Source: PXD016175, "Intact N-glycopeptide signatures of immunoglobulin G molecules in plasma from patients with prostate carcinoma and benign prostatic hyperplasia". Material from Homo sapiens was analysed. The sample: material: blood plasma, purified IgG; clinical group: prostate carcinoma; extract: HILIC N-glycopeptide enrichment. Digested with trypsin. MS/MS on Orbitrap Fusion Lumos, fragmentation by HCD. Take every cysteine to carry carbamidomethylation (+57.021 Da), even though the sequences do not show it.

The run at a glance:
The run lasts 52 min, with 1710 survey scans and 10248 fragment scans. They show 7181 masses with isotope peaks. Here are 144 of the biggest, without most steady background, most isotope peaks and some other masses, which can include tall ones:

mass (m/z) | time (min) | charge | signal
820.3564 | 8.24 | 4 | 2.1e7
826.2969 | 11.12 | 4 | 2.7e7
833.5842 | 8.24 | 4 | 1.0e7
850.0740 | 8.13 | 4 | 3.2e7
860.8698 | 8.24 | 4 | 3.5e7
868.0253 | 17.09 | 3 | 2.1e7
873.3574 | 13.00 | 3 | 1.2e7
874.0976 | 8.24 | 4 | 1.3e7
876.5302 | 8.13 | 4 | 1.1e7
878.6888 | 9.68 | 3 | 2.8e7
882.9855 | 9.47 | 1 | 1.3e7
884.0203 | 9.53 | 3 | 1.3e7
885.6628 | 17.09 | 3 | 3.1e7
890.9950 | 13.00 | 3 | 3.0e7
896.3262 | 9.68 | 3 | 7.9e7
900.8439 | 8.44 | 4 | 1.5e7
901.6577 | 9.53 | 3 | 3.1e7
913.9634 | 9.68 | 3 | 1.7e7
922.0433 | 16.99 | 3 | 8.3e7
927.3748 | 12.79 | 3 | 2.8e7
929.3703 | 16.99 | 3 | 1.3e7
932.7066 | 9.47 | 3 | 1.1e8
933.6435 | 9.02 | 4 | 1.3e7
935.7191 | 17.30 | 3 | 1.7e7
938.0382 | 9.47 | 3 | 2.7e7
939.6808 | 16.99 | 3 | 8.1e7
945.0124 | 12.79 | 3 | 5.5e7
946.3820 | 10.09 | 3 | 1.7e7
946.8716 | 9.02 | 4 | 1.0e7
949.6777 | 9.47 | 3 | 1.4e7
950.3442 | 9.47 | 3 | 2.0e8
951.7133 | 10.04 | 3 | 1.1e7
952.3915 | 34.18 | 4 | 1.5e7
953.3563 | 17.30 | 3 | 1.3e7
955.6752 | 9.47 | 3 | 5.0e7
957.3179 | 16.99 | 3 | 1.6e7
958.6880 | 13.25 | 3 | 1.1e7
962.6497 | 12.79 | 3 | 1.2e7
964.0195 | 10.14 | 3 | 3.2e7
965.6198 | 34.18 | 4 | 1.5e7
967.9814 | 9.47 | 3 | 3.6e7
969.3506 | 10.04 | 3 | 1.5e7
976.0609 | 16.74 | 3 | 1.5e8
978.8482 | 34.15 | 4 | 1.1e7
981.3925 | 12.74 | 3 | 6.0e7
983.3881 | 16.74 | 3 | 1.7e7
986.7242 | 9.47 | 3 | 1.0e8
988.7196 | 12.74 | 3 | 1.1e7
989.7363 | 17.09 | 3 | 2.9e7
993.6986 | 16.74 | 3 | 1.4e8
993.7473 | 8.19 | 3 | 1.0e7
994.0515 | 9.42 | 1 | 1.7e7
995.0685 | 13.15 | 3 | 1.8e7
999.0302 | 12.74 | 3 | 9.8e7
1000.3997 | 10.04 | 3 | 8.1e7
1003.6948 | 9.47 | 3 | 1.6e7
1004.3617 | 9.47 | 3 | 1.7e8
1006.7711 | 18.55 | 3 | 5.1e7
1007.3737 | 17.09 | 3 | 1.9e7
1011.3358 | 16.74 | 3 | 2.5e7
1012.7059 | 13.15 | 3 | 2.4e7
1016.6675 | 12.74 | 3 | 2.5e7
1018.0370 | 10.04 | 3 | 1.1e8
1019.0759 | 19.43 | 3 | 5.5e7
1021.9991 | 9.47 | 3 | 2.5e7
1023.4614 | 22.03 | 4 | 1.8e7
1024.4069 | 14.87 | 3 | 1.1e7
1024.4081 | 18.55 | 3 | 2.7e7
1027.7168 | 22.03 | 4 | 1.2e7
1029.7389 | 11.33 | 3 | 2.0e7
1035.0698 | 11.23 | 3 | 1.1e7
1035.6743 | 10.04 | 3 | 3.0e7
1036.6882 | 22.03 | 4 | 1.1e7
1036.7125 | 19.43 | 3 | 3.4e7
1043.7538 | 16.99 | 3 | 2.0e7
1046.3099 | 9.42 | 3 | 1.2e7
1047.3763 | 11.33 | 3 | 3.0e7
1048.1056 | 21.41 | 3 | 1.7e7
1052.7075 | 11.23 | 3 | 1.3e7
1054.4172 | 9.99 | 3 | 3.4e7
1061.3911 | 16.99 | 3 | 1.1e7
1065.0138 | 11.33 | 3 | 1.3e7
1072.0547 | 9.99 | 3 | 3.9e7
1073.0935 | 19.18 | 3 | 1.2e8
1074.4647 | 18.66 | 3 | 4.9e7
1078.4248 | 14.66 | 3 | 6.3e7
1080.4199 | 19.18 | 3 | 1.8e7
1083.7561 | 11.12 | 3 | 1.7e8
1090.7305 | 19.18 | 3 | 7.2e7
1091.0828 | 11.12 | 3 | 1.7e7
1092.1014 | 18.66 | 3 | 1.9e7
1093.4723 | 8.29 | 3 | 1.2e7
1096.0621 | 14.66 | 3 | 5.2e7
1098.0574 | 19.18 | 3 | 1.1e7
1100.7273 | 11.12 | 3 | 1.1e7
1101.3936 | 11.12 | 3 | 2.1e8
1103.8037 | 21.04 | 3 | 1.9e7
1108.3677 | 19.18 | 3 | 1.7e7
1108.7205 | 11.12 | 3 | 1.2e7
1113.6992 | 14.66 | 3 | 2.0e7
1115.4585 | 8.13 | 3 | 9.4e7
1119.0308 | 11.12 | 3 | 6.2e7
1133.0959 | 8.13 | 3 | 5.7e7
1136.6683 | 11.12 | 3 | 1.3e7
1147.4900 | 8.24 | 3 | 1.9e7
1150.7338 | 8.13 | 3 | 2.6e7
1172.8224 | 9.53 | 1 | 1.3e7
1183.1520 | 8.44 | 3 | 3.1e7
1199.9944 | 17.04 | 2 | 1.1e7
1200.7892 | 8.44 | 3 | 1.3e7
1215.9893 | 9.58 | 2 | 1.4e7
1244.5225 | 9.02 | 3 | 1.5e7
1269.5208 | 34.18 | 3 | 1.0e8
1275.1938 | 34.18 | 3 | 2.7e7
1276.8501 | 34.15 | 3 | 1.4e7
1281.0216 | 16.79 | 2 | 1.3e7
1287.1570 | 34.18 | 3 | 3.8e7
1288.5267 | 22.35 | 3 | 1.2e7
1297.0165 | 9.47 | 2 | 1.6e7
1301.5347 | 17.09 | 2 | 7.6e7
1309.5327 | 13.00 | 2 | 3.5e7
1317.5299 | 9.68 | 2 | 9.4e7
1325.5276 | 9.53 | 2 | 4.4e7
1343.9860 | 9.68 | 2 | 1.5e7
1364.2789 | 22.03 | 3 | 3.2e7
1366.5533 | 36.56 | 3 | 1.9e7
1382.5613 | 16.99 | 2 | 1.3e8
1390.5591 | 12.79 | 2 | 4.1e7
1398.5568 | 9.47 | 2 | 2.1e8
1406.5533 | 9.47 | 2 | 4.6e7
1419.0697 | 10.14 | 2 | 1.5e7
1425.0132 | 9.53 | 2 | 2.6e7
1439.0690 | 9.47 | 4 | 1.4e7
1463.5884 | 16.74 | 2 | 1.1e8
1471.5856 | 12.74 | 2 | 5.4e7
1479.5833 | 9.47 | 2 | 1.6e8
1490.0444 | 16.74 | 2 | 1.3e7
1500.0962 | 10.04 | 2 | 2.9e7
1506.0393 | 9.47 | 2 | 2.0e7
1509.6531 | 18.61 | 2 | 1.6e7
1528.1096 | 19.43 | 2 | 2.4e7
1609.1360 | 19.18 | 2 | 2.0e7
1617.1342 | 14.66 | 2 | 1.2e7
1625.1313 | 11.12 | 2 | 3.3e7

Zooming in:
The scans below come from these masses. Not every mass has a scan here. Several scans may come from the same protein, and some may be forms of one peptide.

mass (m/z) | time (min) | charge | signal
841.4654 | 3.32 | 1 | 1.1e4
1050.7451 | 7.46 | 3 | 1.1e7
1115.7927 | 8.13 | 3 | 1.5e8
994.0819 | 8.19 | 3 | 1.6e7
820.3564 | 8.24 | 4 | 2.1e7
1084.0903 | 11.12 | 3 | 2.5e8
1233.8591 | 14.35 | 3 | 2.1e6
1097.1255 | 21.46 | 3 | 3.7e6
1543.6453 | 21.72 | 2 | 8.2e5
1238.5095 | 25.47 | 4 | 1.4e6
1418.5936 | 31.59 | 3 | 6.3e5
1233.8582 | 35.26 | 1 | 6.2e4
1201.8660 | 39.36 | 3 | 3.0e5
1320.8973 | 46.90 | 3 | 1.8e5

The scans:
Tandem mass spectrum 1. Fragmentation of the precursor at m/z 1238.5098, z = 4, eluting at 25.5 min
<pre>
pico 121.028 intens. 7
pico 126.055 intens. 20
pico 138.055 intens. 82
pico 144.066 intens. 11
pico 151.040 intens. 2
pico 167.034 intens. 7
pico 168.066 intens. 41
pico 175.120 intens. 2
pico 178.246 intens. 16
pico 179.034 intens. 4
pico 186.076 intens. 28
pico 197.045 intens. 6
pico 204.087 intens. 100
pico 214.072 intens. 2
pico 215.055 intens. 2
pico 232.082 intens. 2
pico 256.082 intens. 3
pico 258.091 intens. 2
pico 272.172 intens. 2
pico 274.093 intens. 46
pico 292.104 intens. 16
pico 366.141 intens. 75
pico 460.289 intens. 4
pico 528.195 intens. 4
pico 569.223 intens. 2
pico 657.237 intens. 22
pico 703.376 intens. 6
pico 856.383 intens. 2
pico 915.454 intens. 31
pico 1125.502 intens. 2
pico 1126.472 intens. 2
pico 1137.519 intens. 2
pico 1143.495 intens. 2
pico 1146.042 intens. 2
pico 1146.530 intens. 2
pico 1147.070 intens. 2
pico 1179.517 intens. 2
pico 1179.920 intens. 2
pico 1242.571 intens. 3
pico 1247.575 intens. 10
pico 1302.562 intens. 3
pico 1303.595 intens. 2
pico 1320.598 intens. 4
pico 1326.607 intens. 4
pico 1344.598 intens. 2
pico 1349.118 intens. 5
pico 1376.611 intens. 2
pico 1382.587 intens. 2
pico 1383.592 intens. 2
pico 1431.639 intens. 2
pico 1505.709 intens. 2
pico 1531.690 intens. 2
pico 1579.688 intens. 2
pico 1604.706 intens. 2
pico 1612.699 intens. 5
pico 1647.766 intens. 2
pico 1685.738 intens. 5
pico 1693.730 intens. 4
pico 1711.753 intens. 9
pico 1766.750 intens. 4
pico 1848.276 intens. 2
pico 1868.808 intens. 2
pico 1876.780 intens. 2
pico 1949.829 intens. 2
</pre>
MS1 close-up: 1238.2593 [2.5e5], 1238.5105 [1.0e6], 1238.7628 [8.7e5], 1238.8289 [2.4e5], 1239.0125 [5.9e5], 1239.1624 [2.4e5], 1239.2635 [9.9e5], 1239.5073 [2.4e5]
Matches: no reliable match

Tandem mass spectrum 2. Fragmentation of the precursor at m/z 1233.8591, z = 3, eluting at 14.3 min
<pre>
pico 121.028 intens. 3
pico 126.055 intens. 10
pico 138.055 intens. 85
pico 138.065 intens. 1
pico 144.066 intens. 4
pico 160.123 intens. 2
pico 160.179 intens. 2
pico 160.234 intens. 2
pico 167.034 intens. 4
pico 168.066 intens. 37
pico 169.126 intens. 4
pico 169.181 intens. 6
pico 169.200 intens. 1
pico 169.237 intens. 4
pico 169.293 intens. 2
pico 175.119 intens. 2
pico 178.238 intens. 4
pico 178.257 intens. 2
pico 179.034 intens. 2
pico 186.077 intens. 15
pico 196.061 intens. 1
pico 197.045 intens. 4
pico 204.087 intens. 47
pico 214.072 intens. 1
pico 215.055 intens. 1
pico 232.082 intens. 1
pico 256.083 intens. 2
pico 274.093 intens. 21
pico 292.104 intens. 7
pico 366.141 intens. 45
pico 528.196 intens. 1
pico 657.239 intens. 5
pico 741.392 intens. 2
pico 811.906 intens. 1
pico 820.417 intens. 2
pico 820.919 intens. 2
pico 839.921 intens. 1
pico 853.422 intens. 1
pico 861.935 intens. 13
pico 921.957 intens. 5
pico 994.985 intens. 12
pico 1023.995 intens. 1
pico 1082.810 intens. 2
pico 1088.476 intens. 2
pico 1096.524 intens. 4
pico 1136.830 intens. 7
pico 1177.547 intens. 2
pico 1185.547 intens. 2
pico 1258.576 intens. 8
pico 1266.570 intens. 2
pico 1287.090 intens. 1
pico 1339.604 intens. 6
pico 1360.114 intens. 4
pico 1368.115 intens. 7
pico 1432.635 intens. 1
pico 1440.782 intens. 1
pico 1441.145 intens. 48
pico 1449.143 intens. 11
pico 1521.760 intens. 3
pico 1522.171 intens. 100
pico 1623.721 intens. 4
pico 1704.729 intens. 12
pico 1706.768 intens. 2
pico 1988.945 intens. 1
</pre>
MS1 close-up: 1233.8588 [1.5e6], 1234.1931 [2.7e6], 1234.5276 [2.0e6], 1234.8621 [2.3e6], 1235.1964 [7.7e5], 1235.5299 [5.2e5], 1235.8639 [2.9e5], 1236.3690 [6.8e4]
Matches: unidentified

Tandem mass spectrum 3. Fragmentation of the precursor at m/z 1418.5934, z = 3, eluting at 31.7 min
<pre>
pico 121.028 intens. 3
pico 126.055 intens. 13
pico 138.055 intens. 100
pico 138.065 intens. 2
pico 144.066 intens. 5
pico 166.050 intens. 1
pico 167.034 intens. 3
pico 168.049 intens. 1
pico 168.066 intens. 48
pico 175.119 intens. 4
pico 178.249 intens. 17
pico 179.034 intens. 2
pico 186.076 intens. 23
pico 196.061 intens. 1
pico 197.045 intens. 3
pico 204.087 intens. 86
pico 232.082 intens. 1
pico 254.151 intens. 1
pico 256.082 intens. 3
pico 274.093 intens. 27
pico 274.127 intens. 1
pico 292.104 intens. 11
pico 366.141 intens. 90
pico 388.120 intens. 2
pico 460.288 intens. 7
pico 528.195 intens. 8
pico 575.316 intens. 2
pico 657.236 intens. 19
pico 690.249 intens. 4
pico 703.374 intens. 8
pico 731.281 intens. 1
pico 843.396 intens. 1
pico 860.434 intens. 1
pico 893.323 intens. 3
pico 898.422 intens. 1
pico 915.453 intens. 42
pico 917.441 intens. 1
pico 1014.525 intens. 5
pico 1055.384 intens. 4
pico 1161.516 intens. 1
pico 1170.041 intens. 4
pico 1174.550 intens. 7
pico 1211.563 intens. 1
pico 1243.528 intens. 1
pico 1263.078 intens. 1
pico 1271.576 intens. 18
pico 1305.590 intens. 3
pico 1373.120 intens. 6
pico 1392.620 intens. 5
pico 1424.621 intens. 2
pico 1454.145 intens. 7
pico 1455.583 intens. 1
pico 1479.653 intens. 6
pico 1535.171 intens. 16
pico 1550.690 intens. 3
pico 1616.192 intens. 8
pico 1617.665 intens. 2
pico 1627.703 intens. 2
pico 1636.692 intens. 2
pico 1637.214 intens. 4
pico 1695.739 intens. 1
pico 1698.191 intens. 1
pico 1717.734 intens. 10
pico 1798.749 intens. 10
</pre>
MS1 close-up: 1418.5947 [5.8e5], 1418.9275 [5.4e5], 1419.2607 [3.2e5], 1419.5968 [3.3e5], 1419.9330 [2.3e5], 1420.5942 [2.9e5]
Matches:
#1 GLTFQQN[+1913.6770]ASSMCVPDQDTAIR picked at isotope +1 - very likely
Explained peaks: 138.06 [ox HexNAc fragment], 366.14 [ox HexHexNAc], 204.09 [ox HexNAc], 168.07 [ox HexNAc-2H2O], 915.45 [y8+], 274.09 [ox NeuAc-H2O], 186.08 [ox HexNAc-H2O], 657.24 [ox HexHexNAcNeuAc], 1271.58 [Y1++], 1535.17 [Y4++], 292.10 [ox NeuAc], 703.37 [y6+], 1616.19 [Y5++], 528.20 [ox Hex2HexNAc], 1454.15 [Y3++], 460.29 [y4+], 1174.55 [y10+], 1479.65 [y13+], 1373.12 [Y2++], 144.07 [ox HexNAc fragment], 1392.62 [y12+], 1014.53 [y9+], 1170.04 [Y0++], 175.12 [y1+], 1305.59 [y11+], 1550.69 [y14+], 1636.69 [b15+], 1424.62 [b13+], 575.32 [y5+], 254.15 [b3-H2O+], 898.42 [y8-NH3+], 843.40 [b8-NH3+], 860.43 [b8+]

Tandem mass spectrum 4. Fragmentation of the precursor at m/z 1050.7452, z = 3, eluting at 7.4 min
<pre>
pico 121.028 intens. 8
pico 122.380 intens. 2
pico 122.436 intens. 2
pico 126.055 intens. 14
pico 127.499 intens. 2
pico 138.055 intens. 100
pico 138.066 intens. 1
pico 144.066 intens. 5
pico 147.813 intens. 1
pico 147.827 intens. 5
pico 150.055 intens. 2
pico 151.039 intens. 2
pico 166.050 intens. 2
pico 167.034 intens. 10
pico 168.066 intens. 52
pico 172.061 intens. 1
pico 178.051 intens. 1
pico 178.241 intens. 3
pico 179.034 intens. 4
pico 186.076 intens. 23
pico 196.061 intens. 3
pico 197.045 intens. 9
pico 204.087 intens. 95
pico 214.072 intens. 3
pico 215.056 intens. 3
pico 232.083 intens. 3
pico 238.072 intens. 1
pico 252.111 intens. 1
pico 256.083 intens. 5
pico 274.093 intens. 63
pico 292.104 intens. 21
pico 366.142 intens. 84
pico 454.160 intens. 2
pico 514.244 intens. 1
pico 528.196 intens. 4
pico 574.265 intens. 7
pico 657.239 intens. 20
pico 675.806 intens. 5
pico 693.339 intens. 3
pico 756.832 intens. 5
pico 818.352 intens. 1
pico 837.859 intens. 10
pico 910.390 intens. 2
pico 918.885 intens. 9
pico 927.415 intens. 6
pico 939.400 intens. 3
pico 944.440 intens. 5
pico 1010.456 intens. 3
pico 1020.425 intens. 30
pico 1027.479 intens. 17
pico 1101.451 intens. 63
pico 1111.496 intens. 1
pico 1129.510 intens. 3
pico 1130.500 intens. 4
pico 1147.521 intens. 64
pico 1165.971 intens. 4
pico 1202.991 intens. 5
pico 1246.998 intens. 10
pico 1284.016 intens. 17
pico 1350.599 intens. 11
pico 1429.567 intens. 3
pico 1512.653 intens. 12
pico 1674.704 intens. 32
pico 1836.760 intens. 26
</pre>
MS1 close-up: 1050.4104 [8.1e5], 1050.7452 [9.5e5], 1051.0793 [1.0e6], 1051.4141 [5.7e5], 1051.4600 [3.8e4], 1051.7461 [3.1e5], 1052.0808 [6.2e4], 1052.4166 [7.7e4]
Matches: no confident match

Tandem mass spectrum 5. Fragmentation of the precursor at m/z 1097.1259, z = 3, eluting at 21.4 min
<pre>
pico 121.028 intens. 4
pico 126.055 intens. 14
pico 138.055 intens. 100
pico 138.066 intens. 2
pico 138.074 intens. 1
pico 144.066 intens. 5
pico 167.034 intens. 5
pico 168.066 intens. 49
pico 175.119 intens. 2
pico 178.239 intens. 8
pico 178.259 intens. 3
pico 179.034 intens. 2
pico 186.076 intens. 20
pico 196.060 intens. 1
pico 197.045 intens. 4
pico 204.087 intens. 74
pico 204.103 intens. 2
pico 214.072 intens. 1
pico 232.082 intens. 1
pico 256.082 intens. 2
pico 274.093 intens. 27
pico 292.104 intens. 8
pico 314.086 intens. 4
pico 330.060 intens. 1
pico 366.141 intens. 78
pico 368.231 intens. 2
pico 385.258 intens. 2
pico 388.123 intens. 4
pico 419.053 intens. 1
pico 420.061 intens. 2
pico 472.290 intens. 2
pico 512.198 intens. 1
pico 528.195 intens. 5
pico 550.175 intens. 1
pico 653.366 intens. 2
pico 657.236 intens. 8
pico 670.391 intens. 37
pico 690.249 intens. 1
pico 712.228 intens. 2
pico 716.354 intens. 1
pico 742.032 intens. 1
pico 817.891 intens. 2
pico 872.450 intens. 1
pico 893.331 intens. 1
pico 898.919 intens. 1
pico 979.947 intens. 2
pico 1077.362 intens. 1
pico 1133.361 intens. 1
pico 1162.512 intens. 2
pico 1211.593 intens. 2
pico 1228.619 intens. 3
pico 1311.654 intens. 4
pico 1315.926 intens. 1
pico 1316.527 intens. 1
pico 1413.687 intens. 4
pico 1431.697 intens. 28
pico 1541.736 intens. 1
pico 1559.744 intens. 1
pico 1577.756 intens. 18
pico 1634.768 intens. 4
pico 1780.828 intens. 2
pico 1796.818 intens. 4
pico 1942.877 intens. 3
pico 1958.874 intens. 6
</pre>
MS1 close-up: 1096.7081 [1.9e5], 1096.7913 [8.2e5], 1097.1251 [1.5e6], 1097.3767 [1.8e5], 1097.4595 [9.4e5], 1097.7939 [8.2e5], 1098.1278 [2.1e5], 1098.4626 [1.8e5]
Matches:
#1 EN[+2059.7349]ISDPTSPLR picked at isotope +1 - very likely
Explained peaks: 138.06 [ox HexNAc fragment], 366.14 [ox HexHexNAc], 204.09 [ox HexNAc], 168.07 [ox HexNAc-2H2O], 670.39 [y6+], 1431.70 [Y1+], 274.09 [ox NeuAc-H2O], 186.08 [ox HexNAc-H2O], 1577.76 [Y1+Fuc+], 292.10 [ox NeuAc], 657.24 [ox HexHexNAcNeuAc], 1958.87 [Y4+], 528.20 [ox Hex2HexNAc], 144.07 [ox HexNAc fragment], 1634.77 [Y2+], 1228.62 [Y0+], 385.26 [y3+], 1780.83 [Y2+Fuc+], 979.95 [Y4++], 653.37 [y6-NH3+], 817.89 [Y2++], 368.23 [y3-NH3+], 472.29 [y4+], 175.12 [y1+], 512.20 [ox HexHexNAcFuc], 898.92 [Y3++], 716.35 [Y1++], 872.45 [y8+]

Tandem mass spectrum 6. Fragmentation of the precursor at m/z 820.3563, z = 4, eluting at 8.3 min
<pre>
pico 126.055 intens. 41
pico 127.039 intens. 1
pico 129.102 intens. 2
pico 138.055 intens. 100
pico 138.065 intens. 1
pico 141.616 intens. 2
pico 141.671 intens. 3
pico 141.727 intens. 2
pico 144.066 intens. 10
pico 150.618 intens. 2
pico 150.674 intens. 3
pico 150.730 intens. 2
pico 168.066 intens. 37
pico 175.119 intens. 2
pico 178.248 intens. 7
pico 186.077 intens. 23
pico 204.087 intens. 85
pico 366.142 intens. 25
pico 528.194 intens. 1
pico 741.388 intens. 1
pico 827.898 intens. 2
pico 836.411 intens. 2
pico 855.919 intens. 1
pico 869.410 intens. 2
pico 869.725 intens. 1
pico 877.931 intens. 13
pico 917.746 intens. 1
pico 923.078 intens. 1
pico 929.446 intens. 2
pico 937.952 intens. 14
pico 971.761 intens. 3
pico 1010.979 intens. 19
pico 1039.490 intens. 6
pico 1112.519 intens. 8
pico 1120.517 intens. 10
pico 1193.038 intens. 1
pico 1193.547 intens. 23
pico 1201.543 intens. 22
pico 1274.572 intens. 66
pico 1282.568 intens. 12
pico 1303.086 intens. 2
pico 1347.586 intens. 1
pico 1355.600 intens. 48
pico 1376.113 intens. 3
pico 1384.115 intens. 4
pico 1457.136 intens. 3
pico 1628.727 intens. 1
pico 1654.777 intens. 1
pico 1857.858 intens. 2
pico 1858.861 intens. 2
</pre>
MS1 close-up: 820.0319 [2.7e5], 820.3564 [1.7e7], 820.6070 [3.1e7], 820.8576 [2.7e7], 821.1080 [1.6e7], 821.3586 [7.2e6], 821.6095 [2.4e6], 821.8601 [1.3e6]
Matches: no confident match

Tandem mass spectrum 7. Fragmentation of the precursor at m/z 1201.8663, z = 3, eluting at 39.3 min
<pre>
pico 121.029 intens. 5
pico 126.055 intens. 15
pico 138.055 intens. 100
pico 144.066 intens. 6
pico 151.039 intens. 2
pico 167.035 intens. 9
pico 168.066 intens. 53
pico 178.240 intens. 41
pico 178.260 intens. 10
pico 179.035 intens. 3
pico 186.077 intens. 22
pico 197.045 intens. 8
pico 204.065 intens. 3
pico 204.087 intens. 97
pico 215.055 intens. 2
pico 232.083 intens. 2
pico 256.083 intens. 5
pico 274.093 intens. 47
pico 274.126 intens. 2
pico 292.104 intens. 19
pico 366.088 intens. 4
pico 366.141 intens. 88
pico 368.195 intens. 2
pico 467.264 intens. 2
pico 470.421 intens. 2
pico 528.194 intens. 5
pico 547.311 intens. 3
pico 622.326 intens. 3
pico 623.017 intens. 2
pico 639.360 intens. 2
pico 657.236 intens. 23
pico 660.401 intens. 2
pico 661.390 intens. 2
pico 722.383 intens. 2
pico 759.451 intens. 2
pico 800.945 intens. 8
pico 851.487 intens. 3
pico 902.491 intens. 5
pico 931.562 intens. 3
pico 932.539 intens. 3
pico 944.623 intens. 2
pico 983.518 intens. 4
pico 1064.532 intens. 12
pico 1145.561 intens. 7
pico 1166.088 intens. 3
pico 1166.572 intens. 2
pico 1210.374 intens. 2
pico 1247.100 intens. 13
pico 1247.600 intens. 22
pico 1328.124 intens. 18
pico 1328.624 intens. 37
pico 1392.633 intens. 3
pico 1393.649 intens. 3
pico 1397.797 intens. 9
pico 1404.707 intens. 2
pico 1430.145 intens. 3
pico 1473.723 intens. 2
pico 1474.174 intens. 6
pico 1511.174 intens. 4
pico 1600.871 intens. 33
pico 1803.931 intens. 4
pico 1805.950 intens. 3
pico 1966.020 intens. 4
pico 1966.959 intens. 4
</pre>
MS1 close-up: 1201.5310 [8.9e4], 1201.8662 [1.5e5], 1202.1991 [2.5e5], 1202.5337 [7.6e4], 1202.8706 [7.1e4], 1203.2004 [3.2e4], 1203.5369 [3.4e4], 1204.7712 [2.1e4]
Matches:
#1 VPGN[+2204.7724]VTAVLGETLK picked at isotope +1 - very likely
Explained peaks: 138.06 [ox HexNAc fragment], 204.09 [ox HexNAc], 366.14 [ox HexHexNAc], 168.07 [ox HexNAc-2H2O], 274.09 [ox NeuAc-H2O], 1600.87 [Y1+], 657.24 [ox HexHexNAcNeuAc], 186.08 [ox HexNAc-H2O], 292.10 [ox NeuAc], 1064.53 [Y4++], 1397.80 [Y0+], 800.95 [Y1++], 1145.56 [Y5++], 144.07 [ox HexNAc fragment], 528.19 [ox Hex2HexNAc], 902.49 [Y2++], 983.52 [Y3++], 1803.93 [Y2+], 1966.02 [Y3+], 931.56 [y9+], 547.31 [y5+], 622.33 [b7-NH3+], 851.49 [b9+], 660.40 [y6+], 759.45 [y7+], 368.20 [b4+], 467.26 [b5+]

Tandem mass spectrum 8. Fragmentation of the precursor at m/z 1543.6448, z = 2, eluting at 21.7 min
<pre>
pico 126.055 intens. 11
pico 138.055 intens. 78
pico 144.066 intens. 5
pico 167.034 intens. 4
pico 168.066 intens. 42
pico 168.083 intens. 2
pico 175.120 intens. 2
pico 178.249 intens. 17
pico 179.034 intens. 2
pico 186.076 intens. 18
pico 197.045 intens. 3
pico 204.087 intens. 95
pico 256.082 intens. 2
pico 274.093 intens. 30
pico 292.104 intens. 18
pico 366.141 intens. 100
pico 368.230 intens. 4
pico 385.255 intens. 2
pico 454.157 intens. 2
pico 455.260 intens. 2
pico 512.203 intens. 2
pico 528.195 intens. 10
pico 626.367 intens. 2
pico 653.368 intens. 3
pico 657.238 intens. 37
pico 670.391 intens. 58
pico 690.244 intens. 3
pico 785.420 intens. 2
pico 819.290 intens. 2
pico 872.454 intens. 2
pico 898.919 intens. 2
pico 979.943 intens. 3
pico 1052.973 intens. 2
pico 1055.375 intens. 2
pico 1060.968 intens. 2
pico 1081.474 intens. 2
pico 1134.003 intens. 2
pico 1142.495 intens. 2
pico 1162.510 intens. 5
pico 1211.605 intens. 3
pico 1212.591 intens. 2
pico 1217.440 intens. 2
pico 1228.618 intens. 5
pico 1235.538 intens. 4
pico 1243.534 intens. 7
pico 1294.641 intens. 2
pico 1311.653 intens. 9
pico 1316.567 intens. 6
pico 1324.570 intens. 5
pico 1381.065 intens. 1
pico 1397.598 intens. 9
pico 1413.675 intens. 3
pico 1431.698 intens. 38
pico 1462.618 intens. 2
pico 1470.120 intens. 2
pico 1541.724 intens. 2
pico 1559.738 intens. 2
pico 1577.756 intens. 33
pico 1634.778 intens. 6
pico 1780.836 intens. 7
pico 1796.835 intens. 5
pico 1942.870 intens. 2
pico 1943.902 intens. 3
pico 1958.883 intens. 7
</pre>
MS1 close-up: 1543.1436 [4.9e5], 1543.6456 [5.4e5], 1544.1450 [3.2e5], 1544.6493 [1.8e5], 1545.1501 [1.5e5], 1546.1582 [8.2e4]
Matches:
#1 EN[+1856.6556]ISDPTSPLR picked at isotope +1 - very likely
Explained peaks: 366.14 [ox HexHexNAc], 204.09 [ox HexNAc], 138.06 [ox HexNAc fragment], 670.39 [y6+], 168.07 [ox HexNAc-2H2O], 1431.70 [Y1+], 657.24 [ox HexHexNAcNeuAc], 1577.76 [Y1+Fuc+], 274.09 [ox NeuAc-H2O], 186.08 [ox HexNAc-H2O], 292.10 [ox NeuAc], 528.20 [ox Hex2HexNAc], 1958.88 [Y4+], 1780.84 [Y2+Fuc+], 1634.78 [Y2+], 1228.62 [Y0+], 144.07 [ox HexNAc fragment], 1796.84 [Y3+], 368.23 [y3-NH3+], 653.37 [y6-NH3+], 979.94 [Y4++], 872.45 [y8+], 385.26 [y3+], 1060.97 [Y5++], 898.92 [Y3++], 175.12 [y1+], 512.20 [ox HexHexNAcFuc], 785.42 [y7+], 455.26 [y4-NH3+]

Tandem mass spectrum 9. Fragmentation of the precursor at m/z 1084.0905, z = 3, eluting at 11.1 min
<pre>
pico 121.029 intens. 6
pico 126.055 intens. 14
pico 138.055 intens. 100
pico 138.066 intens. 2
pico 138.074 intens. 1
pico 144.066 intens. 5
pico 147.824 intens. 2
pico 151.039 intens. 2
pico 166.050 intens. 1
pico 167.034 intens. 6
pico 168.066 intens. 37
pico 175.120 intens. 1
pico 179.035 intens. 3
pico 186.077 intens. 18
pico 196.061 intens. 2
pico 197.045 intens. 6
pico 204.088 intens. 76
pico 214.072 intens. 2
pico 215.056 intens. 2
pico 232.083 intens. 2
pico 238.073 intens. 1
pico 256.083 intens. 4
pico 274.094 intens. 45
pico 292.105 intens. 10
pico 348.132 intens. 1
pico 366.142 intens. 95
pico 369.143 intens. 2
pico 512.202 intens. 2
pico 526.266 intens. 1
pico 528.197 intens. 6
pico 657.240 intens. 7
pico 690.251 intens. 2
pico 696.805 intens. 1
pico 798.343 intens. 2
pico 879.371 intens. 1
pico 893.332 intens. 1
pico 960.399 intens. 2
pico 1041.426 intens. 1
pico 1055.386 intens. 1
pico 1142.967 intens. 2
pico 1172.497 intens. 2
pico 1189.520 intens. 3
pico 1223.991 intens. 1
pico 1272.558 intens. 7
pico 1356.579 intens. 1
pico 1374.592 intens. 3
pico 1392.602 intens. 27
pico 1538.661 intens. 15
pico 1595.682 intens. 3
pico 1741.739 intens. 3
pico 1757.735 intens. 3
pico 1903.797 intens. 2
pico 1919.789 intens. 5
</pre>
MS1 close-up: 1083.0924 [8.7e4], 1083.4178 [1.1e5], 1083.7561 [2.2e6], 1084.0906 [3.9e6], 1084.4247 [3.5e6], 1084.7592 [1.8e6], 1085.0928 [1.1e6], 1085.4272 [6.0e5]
Matches:
#1 EEQYN[+2059.7349]STYR picked at isotope +1 - very likely
Explained peaks: 138.06 [ox HexNAc fragment], 366.14 [ox HexHexNAc], 204.09 [ox HexNAc], 274.09 [ox NeuAc-H2O], 168.07 [ox HexNAc-2H2O], 1392.60 [Y1+], 186.08 [ox HexNAc-H2O], 1538.66 [Y1+Fuc+], 292.11 [ox NeuAc], 657.24 [ox HexHexNAcNeuAc], 528.20 [ox Hex2HexNAc], 1919.79 [Y4+], 144.07 [ox HexNAc fragment], 1595.68 [Y2+], 1189.52 [Y0+], 1757.74 [Y3+], 1741.74 [Y2+Fuc+], 512.20 [ox HexHexNAcFuc], 960.40 [Y4++], 369.14 [b3-H2O+], 798.34 [Y2++], 696.81 [Y1++], 879.37 [Y3++], 175.12 [y1+], 1041.43 [Y5++], 526.27 [y4+]

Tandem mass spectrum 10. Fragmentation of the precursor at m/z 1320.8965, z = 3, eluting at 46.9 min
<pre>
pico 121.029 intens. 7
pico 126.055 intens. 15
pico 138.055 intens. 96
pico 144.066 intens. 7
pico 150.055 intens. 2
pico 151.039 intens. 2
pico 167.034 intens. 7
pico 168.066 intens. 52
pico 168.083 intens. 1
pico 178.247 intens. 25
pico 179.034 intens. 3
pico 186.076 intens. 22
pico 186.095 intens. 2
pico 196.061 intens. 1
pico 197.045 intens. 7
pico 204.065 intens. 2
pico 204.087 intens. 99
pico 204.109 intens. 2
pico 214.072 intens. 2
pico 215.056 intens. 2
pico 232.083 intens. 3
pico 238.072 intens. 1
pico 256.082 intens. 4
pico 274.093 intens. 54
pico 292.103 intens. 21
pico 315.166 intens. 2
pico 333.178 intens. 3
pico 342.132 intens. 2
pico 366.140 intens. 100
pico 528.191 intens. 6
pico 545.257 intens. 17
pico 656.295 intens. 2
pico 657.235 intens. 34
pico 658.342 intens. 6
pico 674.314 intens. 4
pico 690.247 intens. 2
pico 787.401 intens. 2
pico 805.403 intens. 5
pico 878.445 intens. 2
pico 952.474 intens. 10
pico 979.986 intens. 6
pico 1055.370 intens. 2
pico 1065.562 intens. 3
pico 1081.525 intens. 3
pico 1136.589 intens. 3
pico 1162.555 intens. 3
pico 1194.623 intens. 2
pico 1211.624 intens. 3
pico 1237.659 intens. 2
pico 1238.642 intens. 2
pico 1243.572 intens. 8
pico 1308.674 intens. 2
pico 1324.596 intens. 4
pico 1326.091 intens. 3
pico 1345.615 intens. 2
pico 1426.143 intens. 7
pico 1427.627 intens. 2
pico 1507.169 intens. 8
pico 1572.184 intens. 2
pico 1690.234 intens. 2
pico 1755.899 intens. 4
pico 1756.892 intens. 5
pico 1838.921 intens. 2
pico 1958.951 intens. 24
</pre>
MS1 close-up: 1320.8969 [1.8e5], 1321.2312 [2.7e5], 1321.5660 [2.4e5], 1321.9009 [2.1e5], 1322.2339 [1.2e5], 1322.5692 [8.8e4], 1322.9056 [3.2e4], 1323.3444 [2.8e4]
Matches:
#1 YLGN[+2204.7724]ATAIFFLPDEGK - very likely
Explained peaks: 366.14 [ox HexHexNAc], 204.09 [ox HexNAc], 138.06 [ox HexNAc fragment], 274.09 [ox NeuAc-H2O], 168.07 [ox HexNAc-2H2O], 657.24 [ox HexHexNAcNeuAc], 1958.95 [Y1+], 186.08 [ox HexNAc-H2O], 292.10 [ox NeuAc], 545.26 [y5+], 952.47 [y8+], 1243.57 [Y4++], 144.07 [ox HexNAc fragment], 528.19 [ox Hex2HexNAc], 979.99 [Y1++], 658.34 [y6+], 1756.89 [Y0+ M+1], 805.40 [y7+], 1324.60 [Y5++], 674.31 [b7-NH3+], 1755.90 [Y0+], 1081.53 [b10-NH3+], 1136.59 [y10+], 1162.56 [Y3++], 1065.56 [y9+], 333.18 [y3+], 1211.62 [b11+], 1194.62 [b11-NH3+], 787.40 [b8-NH3+], 1308.67 [b12+], 1237.66 [y11+], 878.45 [Y0++], 315.17 [y3-H2O+], 342.13 [int. PDE]

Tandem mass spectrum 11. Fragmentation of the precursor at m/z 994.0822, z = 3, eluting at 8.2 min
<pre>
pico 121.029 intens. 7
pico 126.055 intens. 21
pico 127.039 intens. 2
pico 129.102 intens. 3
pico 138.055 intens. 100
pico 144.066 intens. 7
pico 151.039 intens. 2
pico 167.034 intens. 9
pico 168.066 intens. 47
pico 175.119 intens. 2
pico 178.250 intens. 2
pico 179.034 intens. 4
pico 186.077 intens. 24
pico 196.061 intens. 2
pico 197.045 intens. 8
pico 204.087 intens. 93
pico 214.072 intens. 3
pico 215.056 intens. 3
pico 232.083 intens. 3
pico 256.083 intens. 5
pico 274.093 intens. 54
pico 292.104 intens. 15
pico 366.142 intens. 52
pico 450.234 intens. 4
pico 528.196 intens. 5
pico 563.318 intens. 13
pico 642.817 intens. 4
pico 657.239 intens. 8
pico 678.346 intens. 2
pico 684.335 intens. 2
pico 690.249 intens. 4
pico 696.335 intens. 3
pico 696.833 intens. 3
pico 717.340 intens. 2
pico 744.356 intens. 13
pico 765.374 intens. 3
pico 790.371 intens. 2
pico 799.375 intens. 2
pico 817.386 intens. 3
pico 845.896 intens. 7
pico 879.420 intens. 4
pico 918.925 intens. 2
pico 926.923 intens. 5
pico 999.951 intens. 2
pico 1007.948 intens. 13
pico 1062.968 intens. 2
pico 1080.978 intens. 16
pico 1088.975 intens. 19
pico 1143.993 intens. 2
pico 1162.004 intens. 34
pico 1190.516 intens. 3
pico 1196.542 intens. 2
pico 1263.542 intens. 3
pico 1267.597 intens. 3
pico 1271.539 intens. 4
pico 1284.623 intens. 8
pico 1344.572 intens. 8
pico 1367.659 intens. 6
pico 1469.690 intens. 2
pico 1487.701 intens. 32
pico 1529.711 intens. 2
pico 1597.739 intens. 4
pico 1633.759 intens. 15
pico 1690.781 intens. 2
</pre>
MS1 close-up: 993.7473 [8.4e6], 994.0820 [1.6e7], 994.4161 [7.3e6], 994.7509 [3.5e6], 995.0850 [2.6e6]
Matches:
#1 YKN[+1694.6027]NSDISSTR picked at isotope +1 - very likely
Explained peaks: 138.06 [ox HexNAc fragment], 204.09 [ox HexNAc], 274.09 [ox NeuAc-H2O], 366.14 [ox HexHexNAc], 168.07 [ox HexNAc-2H2O], 1487.70 [Y1+], 186.08 [ox HexNAc-H2O], 1088.98 [Y5++], 292.10 [ox NeuAc], 1633.76 [Y1+Fuc+], 744.36 [Y1++], 1007.95 [Y4++], 563.32 [y5+], 657.24 [ox HexHexNAcNeuAc], 1284.62 [Y0+], 144.07 [ox HexNAc fragment], 845.90 [Y2++], 528.20 [ox Hex2HexNAc], 926.92 [Y3++], 642.82 [Y0++], 450.23 [y4+], 879.42 [y8+], 765.37 [y7+], 817.39 [b7-H2O+], 1690.78 [Y2+], 918.93 [Y2+Fuc++], 678.35 [y6+], 175.12 [y1+]

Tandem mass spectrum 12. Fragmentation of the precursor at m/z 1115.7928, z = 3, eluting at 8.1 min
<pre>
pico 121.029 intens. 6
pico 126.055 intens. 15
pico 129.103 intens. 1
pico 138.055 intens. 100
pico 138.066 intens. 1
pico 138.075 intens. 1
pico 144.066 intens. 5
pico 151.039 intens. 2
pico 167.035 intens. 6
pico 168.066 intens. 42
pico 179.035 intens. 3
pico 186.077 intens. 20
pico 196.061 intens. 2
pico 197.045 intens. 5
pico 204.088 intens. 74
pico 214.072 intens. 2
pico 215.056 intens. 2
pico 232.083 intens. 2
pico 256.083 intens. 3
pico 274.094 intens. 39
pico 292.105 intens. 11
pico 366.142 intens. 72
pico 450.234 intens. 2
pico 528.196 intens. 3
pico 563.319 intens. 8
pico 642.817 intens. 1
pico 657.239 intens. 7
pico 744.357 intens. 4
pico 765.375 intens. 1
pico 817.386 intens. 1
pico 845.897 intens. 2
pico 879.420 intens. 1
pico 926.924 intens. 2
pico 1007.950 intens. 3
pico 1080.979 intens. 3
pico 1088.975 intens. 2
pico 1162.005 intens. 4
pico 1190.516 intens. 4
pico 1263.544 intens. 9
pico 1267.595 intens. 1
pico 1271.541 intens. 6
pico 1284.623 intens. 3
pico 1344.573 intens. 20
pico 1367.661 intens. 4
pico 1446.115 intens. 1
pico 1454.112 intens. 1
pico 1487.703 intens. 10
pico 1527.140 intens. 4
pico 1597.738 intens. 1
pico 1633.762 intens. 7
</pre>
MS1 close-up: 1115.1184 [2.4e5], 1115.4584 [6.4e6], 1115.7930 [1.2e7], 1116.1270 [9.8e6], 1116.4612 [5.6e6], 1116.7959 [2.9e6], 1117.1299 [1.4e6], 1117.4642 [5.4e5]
Matches:
#1 YKN[+2059.7349]NSDISSTR picked at isotope +1 - very likely
Explained peaks: 138.06 [ox HexNAc fragment], 204.09 [ox HexNAc], 366.14 [ox HexHexNAc], 168.07 [ox HexNAc-2H2O], 274.09 [ox NeuAc-H2O], 186.08 [ox HexNAc-H2O], 292.11 [ox NeuAc], 1487.70 [Y1+], 563.32 [y5+], 1633.76 [Y1+Fuc+], 657.24 [ox HexHexNAcNeuAc], 144.07 [ox HexNAc fragment], 744.36 [Y1++], 528.20 [ox Hex2HexNAc], 1007.95 [Y4++], 1284.62 [Y0+], 1088.98 [Y5++], 845.90 [Y2++], 450.23 [y4+], 926.92 [Y3++], 138.08 [b2-NH3++], 879.42 [y8+], 817.39 [b7-H2O+], 642.82 [Y0++], 765.38 [y7+]

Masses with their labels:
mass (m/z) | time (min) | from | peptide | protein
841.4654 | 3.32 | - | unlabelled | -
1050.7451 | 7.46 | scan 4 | unlabelled | -
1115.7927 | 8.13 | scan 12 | YKN[+2059.7349]NSDISSTR picked at isotope +1 | IGHM
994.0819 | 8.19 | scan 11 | YKN[+1694.6027]NSDISSTR picked at isotope +1 | IGHM
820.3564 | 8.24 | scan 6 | unlabelled | -
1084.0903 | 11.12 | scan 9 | EEQYN[+2059.7349]STYR picked at isotope +1 | Immunoglobulin gamma-1 heavy chain (P0DOX5) (or a close relative)
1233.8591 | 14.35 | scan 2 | unlabelled | -
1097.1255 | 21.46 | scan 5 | EN[+2059.7349]ISDPTSPLR picked at isotope +1 | JCHAIN
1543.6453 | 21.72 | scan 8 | EN[+1856.6556]ISDPTSPLR picked at isotope +1 | JCHAIN
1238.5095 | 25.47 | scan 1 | unlabelled | -
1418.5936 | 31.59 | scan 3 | GLTFQQN[+1913.6770]ASSMCVPDQDTAIR picked at isotope +1 | IGHM (or a close relative)
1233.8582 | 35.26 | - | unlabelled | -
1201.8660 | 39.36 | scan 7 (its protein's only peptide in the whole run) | VPGN[+2204.7724]VTAVLGETLK picked at isotope +1 | PIGR (rests on one peptide)
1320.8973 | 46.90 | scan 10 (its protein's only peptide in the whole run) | YLGN[+2204.7724]ATAIFFLPDEGK | SERPINA1 (rests on one peptide)

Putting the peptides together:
- Scans 3, 11 and 12: 2 peptides of Immunoglobulin heavy constant mu (IGHM, P01871). These scans cover residues 44-54 and 203-223 of its 474 residues. 1 of the peptides could also come from a close relative.